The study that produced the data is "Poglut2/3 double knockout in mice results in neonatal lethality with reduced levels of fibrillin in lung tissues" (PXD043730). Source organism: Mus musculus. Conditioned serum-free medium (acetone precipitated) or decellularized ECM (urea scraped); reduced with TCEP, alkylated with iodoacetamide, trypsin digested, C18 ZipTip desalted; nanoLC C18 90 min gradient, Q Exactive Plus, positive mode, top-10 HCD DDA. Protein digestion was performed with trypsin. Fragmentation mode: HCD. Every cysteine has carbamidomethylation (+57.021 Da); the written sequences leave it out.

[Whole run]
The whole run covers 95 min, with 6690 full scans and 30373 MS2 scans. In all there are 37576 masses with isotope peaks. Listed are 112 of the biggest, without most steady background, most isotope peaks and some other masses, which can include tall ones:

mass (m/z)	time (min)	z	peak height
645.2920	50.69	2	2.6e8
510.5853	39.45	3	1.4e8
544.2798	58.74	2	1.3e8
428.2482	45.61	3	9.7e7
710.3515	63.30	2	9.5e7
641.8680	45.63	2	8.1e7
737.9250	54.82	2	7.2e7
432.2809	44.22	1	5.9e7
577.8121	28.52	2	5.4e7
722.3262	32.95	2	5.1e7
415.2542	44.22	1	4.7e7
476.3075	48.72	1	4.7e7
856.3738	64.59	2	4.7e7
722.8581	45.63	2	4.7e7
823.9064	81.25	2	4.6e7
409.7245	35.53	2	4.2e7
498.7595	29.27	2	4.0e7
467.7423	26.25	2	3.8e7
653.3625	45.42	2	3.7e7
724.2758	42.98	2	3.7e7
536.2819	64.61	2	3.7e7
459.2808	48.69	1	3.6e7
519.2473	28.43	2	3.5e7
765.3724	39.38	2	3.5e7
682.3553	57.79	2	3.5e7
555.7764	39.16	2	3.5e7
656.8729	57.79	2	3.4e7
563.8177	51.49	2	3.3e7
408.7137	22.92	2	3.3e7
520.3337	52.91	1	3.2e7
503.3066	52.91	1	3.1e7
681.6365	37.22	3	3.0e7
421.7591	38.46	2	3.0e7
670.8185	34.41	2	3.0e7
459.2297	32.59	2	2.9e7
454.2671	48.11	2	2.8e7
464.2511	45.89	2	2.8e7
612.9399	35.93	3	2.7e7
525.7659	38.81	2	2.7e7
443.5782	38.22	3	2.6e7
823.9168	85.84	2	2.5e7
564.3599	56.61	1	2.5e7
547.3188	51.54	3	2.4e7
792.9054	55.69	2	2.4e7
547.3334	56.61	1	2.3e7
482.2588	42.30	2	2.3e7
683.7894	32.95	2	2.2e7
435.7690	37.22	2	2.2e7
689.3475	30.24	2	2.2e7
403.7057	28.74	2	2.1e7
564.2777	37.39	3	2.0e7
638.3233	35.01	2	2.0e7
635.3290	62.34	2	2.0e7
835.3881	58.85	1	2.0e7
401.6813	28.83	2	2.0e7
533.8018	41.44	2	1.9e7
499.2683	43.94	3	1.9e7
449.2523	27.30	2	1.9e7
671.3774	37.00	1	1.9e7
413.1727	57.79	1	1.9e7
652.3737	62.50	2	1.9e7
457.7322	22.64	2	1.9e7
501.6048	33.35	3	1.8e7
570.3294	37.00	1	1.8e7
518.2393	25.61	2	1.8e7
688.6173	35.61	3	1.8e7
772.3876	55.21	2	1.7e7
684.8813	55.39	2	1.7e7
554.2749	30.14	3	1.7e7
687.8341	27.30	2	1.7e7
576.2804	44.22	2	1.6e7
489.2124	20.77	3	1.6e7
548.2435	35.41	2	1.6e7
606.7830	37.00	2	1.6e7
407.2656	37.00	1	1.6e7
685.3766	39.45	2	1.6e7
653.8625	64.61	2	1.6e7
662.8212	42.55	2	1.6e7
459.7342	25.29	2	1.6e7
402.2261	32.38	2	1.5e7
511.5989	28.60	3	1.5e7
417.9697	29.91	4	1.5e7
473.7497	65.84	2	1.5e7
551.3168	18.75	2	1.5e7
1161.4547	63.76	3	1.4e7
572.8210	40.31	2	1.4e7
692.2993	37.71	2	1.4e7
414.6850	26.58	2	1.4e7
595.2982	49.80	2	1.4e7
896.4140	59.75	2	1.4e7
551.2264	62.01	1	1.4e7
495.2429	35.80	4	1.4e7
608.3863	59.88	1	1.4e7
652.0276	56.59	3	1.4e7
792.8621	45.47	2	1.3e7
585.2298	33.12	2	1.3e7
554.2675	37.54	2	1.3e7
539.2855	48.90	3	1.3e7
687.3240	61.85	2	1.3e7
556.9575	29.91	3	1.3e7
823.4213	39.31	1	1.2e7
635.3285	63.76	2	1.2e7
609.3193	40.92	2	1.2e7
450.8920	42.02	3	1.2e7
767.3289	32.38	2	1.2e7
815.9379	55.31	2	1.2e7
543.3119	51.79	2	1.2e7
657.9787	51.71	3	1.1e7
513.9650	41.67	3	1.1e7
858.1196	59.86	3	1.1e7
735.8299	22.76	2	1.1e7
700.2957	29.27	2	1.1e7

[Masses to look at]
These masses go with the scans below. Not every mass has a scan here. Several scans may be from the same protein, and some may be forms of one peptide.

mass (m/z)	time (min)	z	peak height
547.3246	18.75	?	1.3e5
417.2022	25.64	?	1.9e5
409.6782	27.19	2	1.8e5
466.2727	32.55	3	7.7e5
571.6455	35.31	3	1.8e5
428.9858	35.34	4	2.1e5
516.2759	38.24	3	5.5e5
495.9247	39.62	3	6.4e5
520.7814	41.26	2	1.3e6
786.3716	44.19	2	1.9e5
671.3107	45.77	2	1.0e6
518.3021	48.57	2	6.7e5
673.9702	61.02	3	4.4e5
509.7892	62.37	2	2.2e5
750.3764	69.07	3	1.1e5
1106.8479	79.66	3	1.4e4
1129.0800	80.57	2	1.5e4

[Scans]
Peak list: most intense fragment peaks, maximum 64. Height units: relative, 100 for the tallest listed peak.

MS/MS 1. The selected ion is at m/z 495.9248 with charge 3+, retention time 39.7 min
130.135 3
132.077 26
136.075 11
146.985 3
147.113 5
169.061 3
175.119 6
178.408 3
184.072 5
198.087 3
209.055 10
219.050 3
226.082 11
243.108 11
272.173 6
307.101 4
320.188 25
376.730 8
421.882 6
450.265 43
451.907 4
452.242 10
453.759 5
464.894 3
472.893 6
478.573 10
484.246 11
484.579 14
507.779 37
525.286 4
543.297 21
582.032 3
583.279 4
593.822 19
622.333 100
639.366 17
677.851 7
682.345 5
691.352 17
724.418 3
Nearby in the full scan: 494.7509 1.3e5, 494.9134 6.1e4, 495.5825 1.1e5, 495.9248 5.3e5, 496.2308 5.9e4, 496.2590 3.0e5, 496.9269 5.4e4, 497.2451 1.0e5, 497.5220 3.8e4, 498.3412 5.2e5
Call: NQGTADFLPNRPR (confidence 0.99)
Protein: Lysyl oxidase homolog 1 (Loxl1, P97873)
Ions assigned:
130.135 3 n/a
132.077 26 n/a
136.075 11 n/a
146.985 3 n/a
147.113 5 n/a
169.061 3 n/a
175.119 6 y1
178.408 3 n/a
184.072 5 n/a
198.087 3 n/a
209.055 10 n/a
219.050 3 n/a
226.082 11 b2-NH3
243.108 11 b2
272.173 6 y2
307.101 4 n/a
320.188 25 y5++
376.730 8 y6++
421.882 6 n/a
450.265 43 y7++
451.907 4 n/a
452.242 10 n/a
453.759 5 n/a
464.894 3 n/a
472.893 6 n/a
478.573 10 n/a
484.246 11 n/a
484.579 14 n/a
507.779 37 y8++
525.286 4 y4-NH3
543.297 21 y9++
582.032 3 n/a
583.279 4 n/a
593.822 19 y10++
622.333 100 y11++
639.366 17 y5
677.851 7 y12-NH3++
682.345 5 n/a
691.352 17 n/a
724.418 3 n/a

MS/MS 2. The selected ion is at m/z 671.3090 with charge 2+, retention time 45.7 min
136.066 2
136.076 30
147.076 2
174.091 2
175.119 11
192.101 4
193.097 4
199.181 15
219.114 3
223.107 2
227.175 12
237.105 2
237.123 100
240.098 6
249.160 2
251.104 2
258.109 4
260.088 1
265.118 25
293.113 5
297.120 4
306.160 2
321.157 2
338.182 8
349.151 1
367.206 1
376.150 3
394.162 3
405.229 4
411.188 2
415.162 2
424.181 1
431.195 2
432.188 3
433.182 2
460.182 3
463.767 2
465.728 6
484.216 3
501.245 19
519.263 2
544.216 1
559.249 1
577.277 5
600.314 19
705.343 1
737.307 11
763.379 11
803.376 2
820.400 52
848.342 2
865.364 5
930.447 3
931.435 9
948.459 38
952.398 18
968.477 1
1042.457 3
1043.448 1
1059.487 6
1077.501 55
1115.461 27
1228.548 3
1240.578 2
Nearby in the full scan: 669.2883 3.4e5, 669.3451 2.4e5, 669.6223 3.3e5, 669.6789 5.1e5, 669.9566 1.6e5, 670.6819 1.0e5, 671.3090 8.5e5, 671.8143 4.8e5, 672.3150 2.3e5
Call: TYEQGYVYYR (confidence 0.99)
Protein: Lysyl oxidase homolog 1 (Loxl1, P97873)
Ions assigned:
136.066 2 n/a
136.076 30 imm Y
147.076 2 n/a
174.091 2 n/a
175.119 11 y1
192.101 4 n/a
193.097 4 n/a
199.181 15 n/a
219.114 3 n/a
223.107 2 n/a
227.175 12 n/a
237.105 2 n/a
237.123 100 a2
240.098 6 internal EQ-H2O
249.160 2 n/a
251.104 2 n/a
258.109 4 internal EQ
260.088 1 n/a
265.118 25 b2
293.113 5 internal YE
297.120 4 n/a
306.160 2 n/a
321.157 2 y2-NH3
338.182 8 y2
349.151 1 internal QGY
367.206 1 n/a
376.150 3 b3-H2O
394.162 3 b3
405.229 4 n/a
411.188 2 n/a
415.162 2 n/a
424.181 1 n/a
431.195 2 n/a
432.188 3 n/a
433.182 2 n/a
460.182 3 n/a
463.767 2 n/a
465.728 6 n/a
484.216 3 y3-NH3
501.245 19 y3
519.263 2 n/a
544.216 1 n/a
559.249 1 n/a
577.277 5 n/a
600.314 19 y4
705.343 1 n/a
737.307 11 n/a
763.379 11 y5
803.376 2 y6-NH3
820.400 52 y6
848.342 2 n/a
865.364 5 n/a
930.447 3 n/a
931.435 9 y7-NH3
948.459 38 y7
952.398 18 n/a
968.477 1 n/a
1042.457 3 n/a
1043.448 1 n/a
1059.487 6 y8-H2O
1077.501 55 y8
1115.461 27 n/a
1228.548 3 n/a
1240.578 2 n/a

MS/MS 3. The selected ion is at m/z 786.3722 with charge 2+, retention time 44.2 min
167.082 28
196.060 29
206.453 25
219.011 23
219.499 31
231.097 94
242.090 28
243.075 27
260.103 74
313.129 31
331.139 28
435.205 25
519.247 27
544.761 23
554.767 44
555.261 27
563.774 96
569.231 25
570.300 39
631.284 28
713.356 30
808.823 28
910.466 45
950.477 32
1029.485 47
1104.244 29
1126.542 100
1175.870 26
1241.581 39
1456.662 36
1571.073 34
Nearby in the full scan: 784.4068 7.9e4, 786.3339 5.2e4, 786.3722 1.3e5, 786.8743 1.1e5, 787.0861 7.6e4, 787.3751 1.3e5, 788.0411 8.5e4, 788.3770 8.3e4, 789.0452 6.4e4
Call: no peptide assigned

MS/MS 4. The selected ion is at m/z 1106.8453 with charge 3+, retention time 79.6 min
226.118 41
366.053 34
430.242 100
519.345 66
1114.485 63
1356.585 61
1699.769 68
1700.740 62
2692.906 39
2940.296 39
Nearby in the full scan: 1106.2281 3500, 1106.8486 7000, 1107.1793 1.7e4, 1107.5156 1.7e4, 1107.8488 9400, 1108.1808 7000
Call: QPSSYPQQFPYPQAPFVNQYENYDPASR (confidence 0.60)
Protein: a variant or close relative of Lysyl oxidase homolog 1 (Loxl1, P97873), if the peptide is right
Ions assigned:
226.118 41 b2
366.053 34 n/a
430.242 100 y4
519.345 66 n/a
1114.485 63 y9
1356.585 61 y11
1699.769 68 y14
1700.740 62 n/a
2692.906 39 n/a
2940.296 39 n/a

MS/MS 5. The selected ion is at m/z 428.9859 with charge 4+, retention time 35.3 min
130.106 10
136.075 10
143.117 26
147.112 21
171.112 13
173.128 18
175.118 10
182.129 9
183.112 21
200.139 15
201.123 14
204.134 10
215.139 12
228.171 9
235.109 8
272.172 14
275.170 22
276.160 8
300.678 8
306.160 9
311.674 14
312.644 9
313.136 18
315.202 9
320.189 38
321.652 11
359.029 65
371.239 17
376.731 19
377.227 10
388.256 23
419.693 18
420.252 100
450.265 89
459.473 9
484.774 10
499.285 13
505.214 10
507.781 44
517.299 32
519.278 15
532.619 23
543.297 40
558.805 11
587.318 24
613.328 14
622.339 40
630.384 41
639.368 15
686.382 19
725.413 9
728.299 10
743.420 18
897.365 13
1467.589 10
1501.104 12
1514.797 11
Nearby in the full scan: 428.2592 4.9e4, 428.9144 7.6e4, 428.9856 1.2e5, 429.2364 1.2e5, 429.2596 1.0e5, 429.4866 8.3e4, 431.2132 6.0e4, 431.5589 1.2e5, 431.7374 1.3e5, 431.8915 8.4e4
Compared with scan 1, this peptide measures about 227.16 Da heavier. Shared peaks include that scan's y1, y2, y5, y5++, y6++, y7++, y8++ and y9++.
Call: VKNQGTADFLPNRPR (confidence 0.99)
Protein: Lysyl oxidase homolog 1 (Loxl1, P97873)
Ions assigned:
130.106 10 n/a
136.075 10 n/a
143.117 26 n/a
147.112 21 n/a
171.112 13 n/a
173.128 18 n/a
175.118 10 y1
182.129 9 n/a
183.112 21 n/a
200.139 15 n/a
201.123 14 n/a
204.134 10 n/a
215.139 12 n/a
228.171 9 b2
235.109 8 n/a
272.172 14 y2
275.170 22 n/a
276.160 8 n/a
300.678 8 n/a
306.160 9 b6-NH3++
311.674 14 y5-NH3++
312.644 9 n/a
313.136 18 n/a
315.202 9 n/a
320.189 38 y5++
321.652 11 n/a
359.029 65 n/a
371.239 17 n/a
376.731 19 y6++
377.227 10 n/a
388.256 23 n/a
419.693 18 n/a
420.252 100 n/a
450.265 89 y7++
459.473 9 n/a
484.774 10 n/a
499.285 13 n/a
505.214 10 n/a
507.781 44 y8++
517.299 32 n/a
519.278 15 n/a
532.619 23 n/a
543.297 40 y9++
558.805 11 n/a
587.318 24 n/a
613.328 14 y11-H2O++
622.339 40 n/a
630.384 41 n/a
639.368 15 y5
686.382 19 n/a
725.413 9 n/a
728.299 10 n/a
743.420 18 n/a
897.365 13 n/a
1467.589 10 n/a
1501.104 12 n/a
1514.797 11 n/a
Likely interfering peptide: QVIELAGK [z=2] - 147.11 -> y1, 204.13 -> y2, 275.17 -> y3, 388.26 -> y4, 517.30 -> y5, 630.38 -> y6

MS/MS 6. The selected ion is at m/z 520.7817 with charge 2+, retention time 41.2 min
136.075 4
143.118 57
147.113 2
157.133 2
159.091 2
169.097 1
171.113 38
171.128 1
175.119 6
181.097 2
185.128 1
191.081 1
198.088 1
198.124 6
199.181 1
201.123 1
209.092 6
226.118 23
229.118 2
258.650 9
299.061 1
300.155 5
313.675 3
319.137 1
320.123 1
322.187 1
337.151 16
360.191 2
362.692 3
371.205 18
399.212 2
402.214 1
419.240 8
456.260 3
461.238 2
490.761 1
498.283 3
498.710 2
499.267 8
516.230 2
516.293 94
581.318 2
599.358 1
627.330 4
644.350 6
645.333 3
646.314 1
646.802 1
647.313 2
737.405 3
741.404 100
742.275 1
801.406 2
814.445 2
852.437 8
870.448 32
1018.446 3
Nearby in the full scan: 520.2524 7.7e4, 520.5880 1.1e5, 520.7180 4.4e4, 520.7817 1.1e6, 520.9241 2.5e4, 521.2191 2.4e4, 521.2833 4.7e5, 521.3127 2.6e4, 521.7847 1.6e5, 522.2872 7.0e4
Call: AVEPQPPFR (confidence 0.99)
Protein: Lysyl oxidase homolog 1 (Loxl1, P97873)
Ions assigned:
136.075 4 n/a
143.118 57 a2
147.113 2 n/a
157.133 2 n/a
159.091 2 n/a
169.097 1 n/a
171.113 38 b2
171.128 1 n/a
175.119 6 y1
181.097 2 n/a
185.128 1 n/a
191.081 1 n/a
198.088 1 n/a
198.124 6 internal PQ-CO
199.181 1 n/a
201.123 1 internal VE-CO
209.092 6 n/a
226.118 23 internal PQ
229.118 2 internal VE
258.650 9 y4++
299.061 1 n/a
300.155 5 b3
313.675 3 n/a
319.137 1 n/a
320.123 1 n/a
322.187 1 y2
337.151 16 n/a
360.191 2 n/a
362.692 3 y6-NH3++
371.205 18 y6++
399.212 2 n/a
402.214 1 y3-NH3
419.240 8 y3
456.260 3 n/a
461.238 2 n/a
490.761 1 n/a
498.283 3 y4-H2O
498.710 2 n/a
499.267 8 y4-NH3
516.230 2 n/a
516.293 94 y4
581.318 2 n/a
599.358 1 n/a
627.330 4 y5-NH3
644.350 6 y5
645.333 3 n/a
646.314 1 n/a
646.802 1 n/a
647.313 2 n/a
737.405 3 n/a
741.404 100 y6
742.275 1 n/a
801.406 2 n/a
814.445 2 n/a
852.437 8 y7-H2O
870.448 32 y7
1018.446 3 n/a

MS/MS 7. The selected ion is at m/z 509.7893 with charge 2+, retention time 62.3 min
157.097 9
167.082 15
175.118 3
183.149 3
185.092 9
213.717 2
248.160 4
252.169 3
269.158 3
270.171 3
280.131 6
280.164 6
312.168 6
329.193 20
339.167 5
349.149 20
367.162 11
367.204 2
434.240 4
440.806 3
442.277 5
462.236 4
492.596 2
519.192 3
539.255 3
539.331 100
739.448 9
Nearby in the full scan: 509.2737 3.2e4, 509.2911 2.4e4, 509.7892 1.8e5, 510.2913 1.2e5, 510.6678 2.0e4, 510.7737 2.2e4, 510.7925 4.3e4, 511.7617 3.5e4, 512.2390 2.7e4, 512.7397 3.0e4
Call: [-17.0265]-QAPSLPLPGR (confidence 0.99)
Protein: Lysyl oxidase homolog 1 (Loxl1, P97873)
Ions assigned:
157.097 9 internal PS-CO
167.082 15 internal PS-H2O
175.118 3 y1
183.149 3 n/a
185.092 9 internal PS
213.717 2 n/a
248.160 4 n/a
252.169 3 n/a
269.158 3 n/a
270.171 3 y5++
280.131 6 b3
280.164 6 n/a
312.168 6 y3-NH3
329.193 20 y3
339.167 5 a4
349.149 20 b4-H2O
367.162 11 b4
367.204 2 n/a
434.240 4 n/a
440.806 3 n/a
442.277 5 y4
462.236 4 b5-H2O
492.596 2 n/a
519.192 3 n/a
539.255 3 n/a
539.331 100 y5
739.448 9 y7

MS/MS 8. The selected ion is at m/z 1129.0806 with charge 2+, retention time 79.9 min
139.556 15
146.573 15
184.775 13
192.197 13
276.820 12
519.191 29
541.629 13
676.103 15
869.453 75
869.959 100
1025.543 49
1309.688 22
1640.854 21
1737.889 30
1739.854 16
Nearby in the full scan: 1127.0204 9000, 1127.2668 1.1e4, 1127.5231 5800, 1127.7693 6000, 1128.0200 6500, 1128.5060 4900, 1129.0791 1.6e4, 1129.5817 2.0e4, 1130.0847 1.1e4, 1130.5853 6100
Call: LGWYPPYAANVPPEAYVPPR (confidence 0.60)
Protein: Lysyl oxidase homolog 1 (Loxl1, P97873), if the peptide is right
Ions assigned:
139.556 15 n/a
146.573 15 n/a
184.775 13 n/a
192.197 13 n/a
276.820 12 n/a
519.191 29 n/a
541.629 13 n/a
676.103 15 n/a
869.453 75 y16++
869.959 100 y16++ isotope
1025.543 49 y9
1309.688 22 y12
1640.854 21 y15
1737.889 30 y16
1739.854 16 n/a

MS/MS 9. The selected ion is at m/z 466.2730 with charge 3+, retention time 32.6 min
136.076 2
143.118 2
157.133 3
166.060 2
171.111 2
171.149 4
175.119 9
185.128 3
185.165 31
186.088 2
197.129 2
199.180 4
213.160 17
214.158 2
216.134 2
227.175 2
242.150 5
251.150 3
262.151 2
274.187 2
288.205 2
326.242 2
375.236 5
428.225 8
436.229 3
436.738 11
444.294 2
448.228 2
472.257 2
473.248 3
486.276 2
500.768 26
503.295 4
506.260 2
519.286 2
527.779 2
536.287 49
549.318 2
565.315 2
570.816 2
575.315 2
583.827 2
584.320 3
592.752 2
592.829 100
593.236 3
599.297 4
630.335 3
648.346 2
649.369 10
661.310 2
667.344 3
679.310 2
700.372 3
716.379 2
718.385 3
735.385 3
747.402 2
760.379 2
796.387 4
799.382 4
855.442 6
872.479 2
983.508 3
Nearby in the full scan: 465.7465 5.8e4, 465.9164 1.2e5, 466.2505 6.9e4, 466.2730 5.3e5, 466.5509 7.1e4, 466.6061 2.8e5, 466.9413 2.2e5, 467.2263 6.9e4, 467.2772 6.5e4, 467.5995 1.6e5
Call: VLLAGAPQTSQRR (confidence 0.99)
Protein: Lysyl oxidase homolog 1 (Loxl1, P97873)
Ions assigned:
136.076 2 n/a
143.118 2 n/a
157.133 3 internal LA-CO
166.060 2 n/a
171.111 2 n/a
171.149 4 n/a
175.119 9 y1
185.128 3 internal LA
185.165 31 a2
186.088 2 n/a
197.129 2 n/a
199.180 4 internal LL-CO
213.160 17 b2
214.158 2 n/a
216.134 2 n/a
227.175 2 internal LL
242.150 5 internal LAG
251.150 3 n/a
262.151 2 n/a
274.187 2 n/a
288.205 2 n/a
326.242 2 b3
375.236 5 n/a
428.225 8 y7-NH3++
436.229 3 n/a
436.738 11 y7++
444.294 2 n/a
448.228 2 n/a
472.257 2 y8++
473.248 3 internal TSQR
486.276 2 n/a
500.768 26 y9++
503.295 4 n/a
506.260 2 n/a
519.286 2 n/a
527.779 2 n/a
536.287 49 y10++
549.318 2 n/a
565.315 2 n/a
570.816 2 n/a
575.315 2 n/a
583.827 2 y11-H2O++
584.320 3 y11-NH3++
592.752 2 n/a
592.829 100 y11++
593.236 3 n/a
599.297 4 n/a
630.335 3 y5-NH3
648.346 2 n/a
649.369 10 y12++
661.310 2 n/a
667.344 3 n/a
679.310 2 n/a
700.372 3 n/a
716.379 2 n/a
718.385 3 n/a
735.385 3 n/a
747.402 2 n/a
760.379 2 n/a
796.387 4 n/a
799.382 4 n/a
855.442 6 y7-NH3
872.479 2 n/a
983.508 3 y9-NH3

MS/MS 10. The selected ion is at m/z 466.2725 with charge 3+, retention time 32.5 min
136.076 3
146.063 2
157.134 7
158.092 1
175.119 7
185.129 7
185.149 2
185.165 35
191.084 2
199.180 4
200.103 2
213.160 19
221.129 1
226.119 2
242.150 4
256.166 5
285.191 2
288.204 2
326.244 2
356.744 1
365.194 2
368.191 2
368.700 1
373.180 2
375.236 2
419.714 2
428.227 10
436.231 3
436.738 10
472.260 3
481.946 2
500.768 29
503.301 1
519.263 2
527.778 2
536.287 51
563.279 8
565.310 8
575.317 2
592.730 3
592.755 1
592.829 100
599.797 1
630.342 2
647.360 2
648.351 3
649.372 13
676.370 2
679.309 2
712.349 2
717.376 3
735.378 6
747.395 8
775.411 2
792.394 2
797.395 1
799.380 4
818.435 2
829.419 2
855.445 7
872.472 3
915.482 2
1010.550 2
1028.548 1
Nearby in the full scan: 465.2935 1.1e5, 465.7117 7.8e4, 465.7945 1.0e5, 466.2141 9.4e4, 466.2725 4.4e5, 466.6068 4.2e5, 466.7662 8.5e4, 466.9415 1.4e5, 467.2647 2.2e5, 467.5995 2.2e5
The same precursor as scan 9 and at about the same time. Recurring here: that scan's b3, y1, y7++, y8++, y9++, y10++, y11++ and y12++.
Call: VLLAGAPQTSQRR (confidence 0.99)
Protein: Lysyl oxidase homolog 1 (Loxl1, P97873)
Ions assigned:
136.076 3 n/a
146.063 2 n/a
157.134 7 internal LA-CO
158.092 1 y1-NH3
175.119 7 y1
185.129 7 internal LA
185.149 2 n/a
185.165 35 a2
191.084 2 n/a
199.180 4 n/a
200.103 2 internal AGA
213.160 19 b2
221.129 1 n/a
226.119 2 internal PQ
242.150 4 internal LAG
256.166 5 n/a
285.191 2 n/a
288.204 2 n/a
326.244 2 b3
356.744 1 n/a
365.194 2 n/a
368.191 2 n/a
368.700 1 n/a
373.180 2 n/a
375.236 2 n/a
419.714 2 n/a
428.227 10 y7-NH3++
436.231 3 n/a
436.738 10 y7++
472.260 3 y8++
481.946 2 n/a
500.768 29 y9++
503.301 1 n/a
519.263 2 n/a
527.778 2 y10-NH3++
536.287 51 y10++
563.279 8 n/a
565.310 8 n/a
575.317 2 n/a
592.730 3 n/a
592.755 1 n/a
592.829 100 y11++
599.797 1 n/a
630.342 2 n/a
647.360 2 y5
648.351 3 n/a
649.372 13 y12++
676.370 2 n/a
679.309 2 n/a
712.349 2 n/a
717.376 3 n/a
735.378 6 n/a
747.395 8 n/a
775.411 2 y6
792.394 2 n/a
797.395 1 n/a
799.380 4 n/a
818.435 2 n/a
829.419 2 n/a
855.445 7 y7-NH3
872.472 3 y7
915.482 2 n/a
1010.550 2 n/a
1028.548 1 n/a

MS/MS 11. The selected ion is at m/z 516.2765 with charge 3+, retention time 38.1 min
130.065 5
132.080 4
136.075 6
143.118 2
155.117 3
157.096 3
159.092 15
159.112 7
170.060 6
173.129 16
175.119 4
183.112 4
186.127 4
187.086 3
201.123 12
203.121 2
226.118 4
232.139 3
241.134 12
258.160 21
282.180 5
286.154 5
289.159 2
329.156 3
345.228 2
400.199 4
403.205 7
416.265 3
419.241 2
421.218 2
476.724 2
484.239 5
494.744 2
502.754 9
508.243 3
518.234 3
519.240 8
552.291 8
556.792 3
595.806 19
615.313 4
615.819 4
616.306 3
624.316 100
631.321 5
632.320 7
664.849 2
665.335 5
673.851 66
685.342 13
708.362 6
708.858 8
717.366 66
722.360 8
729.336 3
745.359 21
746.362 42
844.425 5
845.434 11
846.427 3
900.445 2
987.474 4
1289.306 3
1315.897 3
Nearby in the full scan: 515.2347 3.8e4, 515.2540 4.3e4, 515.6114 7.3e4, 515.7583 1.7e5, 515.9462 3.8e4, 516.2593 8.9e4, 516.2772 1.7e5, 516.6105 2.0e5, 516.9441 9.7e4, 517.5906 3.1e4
Call: LSVGSVYRPNQNGR (confidence 0.99)
Protein: Lysyl oxidase homolog 1 (Loxl1, P97873)
Ions assigned:
130.065 5 n/a
132.080 4 n/a
136.075 6 imm Y
143.118 2 n/a
155.117 3 n/a
157.096 3 internal VG
159.092 15 n/a
159.112 7 n/a
170.060 6 n/a
173.129 16 a2
175.119 4 y1
183.112 4 b2-H2O
186.127 4 n/a
187.086 3 n/a
201.123 12 b2
203.121 2 n/a
226.118 4 n/a
232.139 3 y2
241.134 12 n/a
258.160 21 n/a
282.180 5 b3-H2O
286.154 5 n/a
289.159 2 n/a
329.156 3 y3-NH3
345.228 2 n/a
400.199 4 n/a
403.205 7 n/a
416.265 3 n/a
419.241 2 internal VYR
421.218 2 y7++
476.724 2 n/a
484.239 5 n/a
494.744 2 n/a
502.754 9 y8++
508.243 3 n/a
518.234 3 n/a
519.240 8 n/a
552.291 8 y9++
556.792 3 n/a
595.806 19 y10++
615.313 4 y11-H2O++
615.819 4 y11-H2O++ isotope
616.306 3 n/a
624.316 100 y11++
631.321 5 n/a
632.320 7 n/a
664.849 2 y12-H2O++
665.335 5 y12-NH3++
673.851 66 y12++
685.342 13 y6
708.362 6 y13-H2O++
708.858 8 y13-NH3++
717.366 66 y13++
722.360 8 n/a
729.336 3 n/a
745.359 21 n/a
746.362 42 n/a
844.425 5 n/a
845.434 11 n/a
846.427 3 n/a
900.445 2 n/a
987.474 4 y8-NH3
1289.306 3 n/a
1315.897 3 n/a
Likely interfering peptide: WVNLDNNR [z=2] - 286.15 -> b2, 289.16 -> y2, 400.20 -> b3, 403.21 -> y3, 518.23 -> y4, 745.36 -> y6, 844.43 -> y7

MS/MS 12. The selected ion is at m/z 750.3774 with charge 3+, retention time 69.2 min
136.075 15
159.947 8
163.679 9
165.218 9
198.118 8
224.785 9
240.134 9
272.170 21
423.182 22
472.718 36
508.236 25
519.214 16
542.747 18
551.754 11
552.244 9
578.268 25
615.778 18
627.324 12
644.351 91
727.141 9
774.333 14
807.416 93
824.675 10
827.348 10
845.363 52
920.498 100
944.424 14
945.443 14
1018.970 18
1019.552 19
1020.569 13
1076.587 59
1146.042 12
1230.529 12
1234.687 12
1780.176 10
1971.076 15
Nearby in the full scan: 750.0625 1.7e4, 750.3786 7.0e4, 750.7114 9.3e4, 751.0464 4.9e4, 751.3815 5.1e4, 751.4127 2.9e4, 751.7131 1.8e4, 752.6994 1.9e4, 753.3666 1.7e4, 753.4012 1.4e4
Call: GAGGGM[+15.9949]GAGAAAVASAGVIYPFQPR (confidence 0.90)
Protein: Lysyl oxidase homolog 1 (Loxl1, P97873)
Ions assigned:
136.075 15 imm Y
159.947 8 n/a
163.679 9 n/a
165.218 9 n/a
198.118 8 n/a
224.785 9 n/a
240.134 9 n/a
272.170 21 y2
423.182 22 n/a
472.718 36 n/a
508.236 25 n/a
519.214 16 n/a
542.747 18 n/a
551.754 11 n/a
552.244 9 n/a
578.268 25 n/a
615.778 18 n/a
627.324 12 y5-NH3
644.351 91 y5
727.141 9 n/a
774.333 14 b11
807.416 93 y6
824.675 10 n/a
827.348 10 b12-H2O
845.363 52 b12
920.498 100 y7
944.424 14 b13
945.443 14 n/a
1018.970 18 n/a
1019.552 19 y8
1020.569 13 n/a
1076.587 59 y9
1146.042 12 n/a
1230.529 12 b17
1234.687 12 n/a
1780.176 10 n/a
1971.076 15 n/a

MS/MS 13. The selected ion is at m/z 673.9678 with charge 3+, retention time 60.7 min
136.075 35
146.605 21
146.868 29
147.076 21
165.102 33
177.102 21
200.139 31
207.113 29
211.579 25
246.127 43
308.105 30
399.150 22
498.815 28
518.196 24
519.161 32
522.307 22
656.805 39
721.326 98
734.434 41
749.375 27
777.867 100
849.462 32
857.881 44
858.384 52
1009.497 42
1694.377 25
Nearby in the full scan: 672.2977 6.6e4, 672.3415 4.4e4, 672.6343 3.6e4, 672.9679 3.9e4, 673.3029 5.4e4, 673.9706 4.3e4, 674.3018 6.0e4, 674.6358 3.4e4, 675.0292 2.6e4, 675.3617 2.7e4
Call: ASFCLEDSTCDFGNLKR (confidence 0.90)
Protein: Lysyl oxidase homolog 1 (Loxl1, P97873)
Ions assigned:
136.075 35 n/a
146.605 21 n/a
146.868 29 n/a
147.076 21 n/a
165.102 33 n/a
177.102 21 n/a
200.139 31 y3-NH3++
207.113 29 n/a
211.579 25 n/a
246.127 43 n/a
308.105 30 internal FC
399.150 22 n/a
498.815 28 n/a
518.196 24 internal CLED
519.161 32 n/a
522.307 22 n/a
656.805 39 y11++
721.326 98 y12++
734.434 41 y6
749.375 27 n/a
777.867 100 y13++
849.462 32 y7
857.881 44 y14++
858.384 52 y14++ isotope
1009.497 42 y8
1694.377 25 n/a

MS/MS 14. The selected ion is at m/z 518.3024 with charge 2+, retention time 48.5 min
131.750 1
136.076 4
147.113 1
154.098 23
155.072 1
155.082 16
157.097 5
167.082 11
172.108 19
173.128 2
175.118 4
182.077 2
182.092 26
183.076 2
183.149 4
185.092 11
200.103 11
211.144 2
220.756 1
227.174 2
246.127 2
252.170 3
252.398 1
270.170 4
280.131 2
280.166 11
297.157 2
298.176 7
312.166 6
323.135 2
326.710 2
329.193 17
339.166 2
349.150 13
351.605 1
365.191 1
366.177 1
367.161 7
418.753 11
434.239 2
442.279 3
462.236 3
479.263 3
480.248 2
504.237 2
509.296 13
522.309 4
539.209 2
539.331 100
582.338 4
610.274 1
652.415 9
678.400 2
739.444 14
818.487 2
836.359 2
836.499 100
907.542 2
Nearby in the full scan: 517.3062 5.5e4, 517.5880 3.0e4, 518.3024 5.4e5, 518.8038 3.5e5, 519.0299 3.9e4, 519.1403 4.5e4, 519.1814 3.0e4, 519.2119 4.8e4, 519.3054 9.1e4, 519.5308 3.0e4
Against scan 7, this peptide measures about 17.03 Da heavier. The peaks in common include that scan's y1, y3, y4, y5, y5++ and y7. Moved by the same mass: that scan's b3 to 297.16.
Call: QAPSLPLPGR (confidence 0.99)
Protein: Lysyl oxidase homolog 1 (Loxl1, P97873)
Ions assigned:
131.750 1 n/a
136.076 4 n/a
147.113 1 n/a
154.098 23 n/a
155.072 1 n/a
155.082 16 internal PG
157.097 5 internal PS-CO
167.082 11 internal PS-H2O
172.108 19 a2
173.128 2 n/a
175.118 4 y1
182.077 2 n/a
182.092 26 b2-H2O
183.076 2 b2-NH3
183.149 4 internal LP-CO
185.092 11 internal PS
200.103 11 b2
211.144 2 internal LP
220.756 1 n/a
227.174 2 n/a
246.127 2 n/a
252.170 3 n/a
252.398 1 n/a
270.170 4 y5++
280.131 2 b3-NH3
280.166 11 internal PSL-H2O
297.157 2 b3
298.176 7 internal PSL
312.166 6 y3-NH3
323.135 2 n/a
326.710 2 y6++
329.193 17 y3
339.166 2 n/a
349.150 13 n/a
351.605 1 n/a
365.191 1 n/a
366.177 1 b4-H2O
367.161 7 b4-NH3
418.753 11 y8++
434.239 2 n/a
442.279 3 y4
462.236 3 n/a
479.263 3 b5-H2O
480.248 2 b5-NH3
504.237 2 n/a
509.296 13 p-H2O++
522.309 4 y5-NH3
539.209 2 n/a
539.331 100 y5
582.338 4 n/a
610.274 1 n/a
652.415 9 y6
678.400 2 n/a
739.444 14 y7
818.487 2 y8-H2O
836.359 2 n/a
836.499 100 y8
907.542 2 y9

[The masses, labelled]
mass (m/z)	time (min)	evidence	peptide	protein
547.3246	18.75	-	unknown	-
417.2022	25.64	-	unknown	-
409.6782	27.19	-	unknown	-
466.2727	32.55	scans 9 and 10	VLLAGAPQTSQRR	Loxl1
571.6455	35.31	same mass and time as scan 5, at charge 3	VKNQGTADFLPNRPR	Loxl1
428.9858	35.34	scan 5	VKNQGTADFLPNRPR	Loxl1
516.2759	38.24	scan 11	LSVGSVYRPNQNGR	Loxl1
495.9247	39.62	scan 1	NQGTADFLPNRPR	Loxl1
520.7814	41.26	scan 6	AVEPQPPFR	Loxl1
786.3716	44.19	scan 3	unknown	-
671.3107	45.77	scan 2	TYEQGYVYYR	Loxl1
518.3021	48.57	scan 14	QAPSLPLPGR	Loxl1
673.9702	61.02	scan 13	ASFCLEDSTCDFGNLKR	Loxl1
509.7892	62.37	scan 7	[-17.0265]-QAPSLPLPGR	Loxl1
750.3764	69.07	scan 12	GAGGGM[+15.9949]GAGAAAVASAGVIYPFQPR	Loxl1
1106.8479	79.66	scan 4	QPSSYPQQFPYPQAPFVNQYENYDPASR (uncertain)	a variant or close relative of Loxl1, if the peptide is right
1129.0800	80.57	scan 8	LGWYPPYAANVPPEAYVPPR (uncertain)	Loxl1, if the peptide is right

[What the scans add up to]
- Scans 1, 2, 5, 6, 7, 9, 10, 11, 12, 13 and 14: 9 peptides of Lysyl oxidase homolog 1 (Loxl1, P97873). These scans cover residues 75-87, 96-105, 198-232, 350-358, 387-400, 459-473 and 511-527 of its 607 residues. Scans 4 and 8 may belong here too.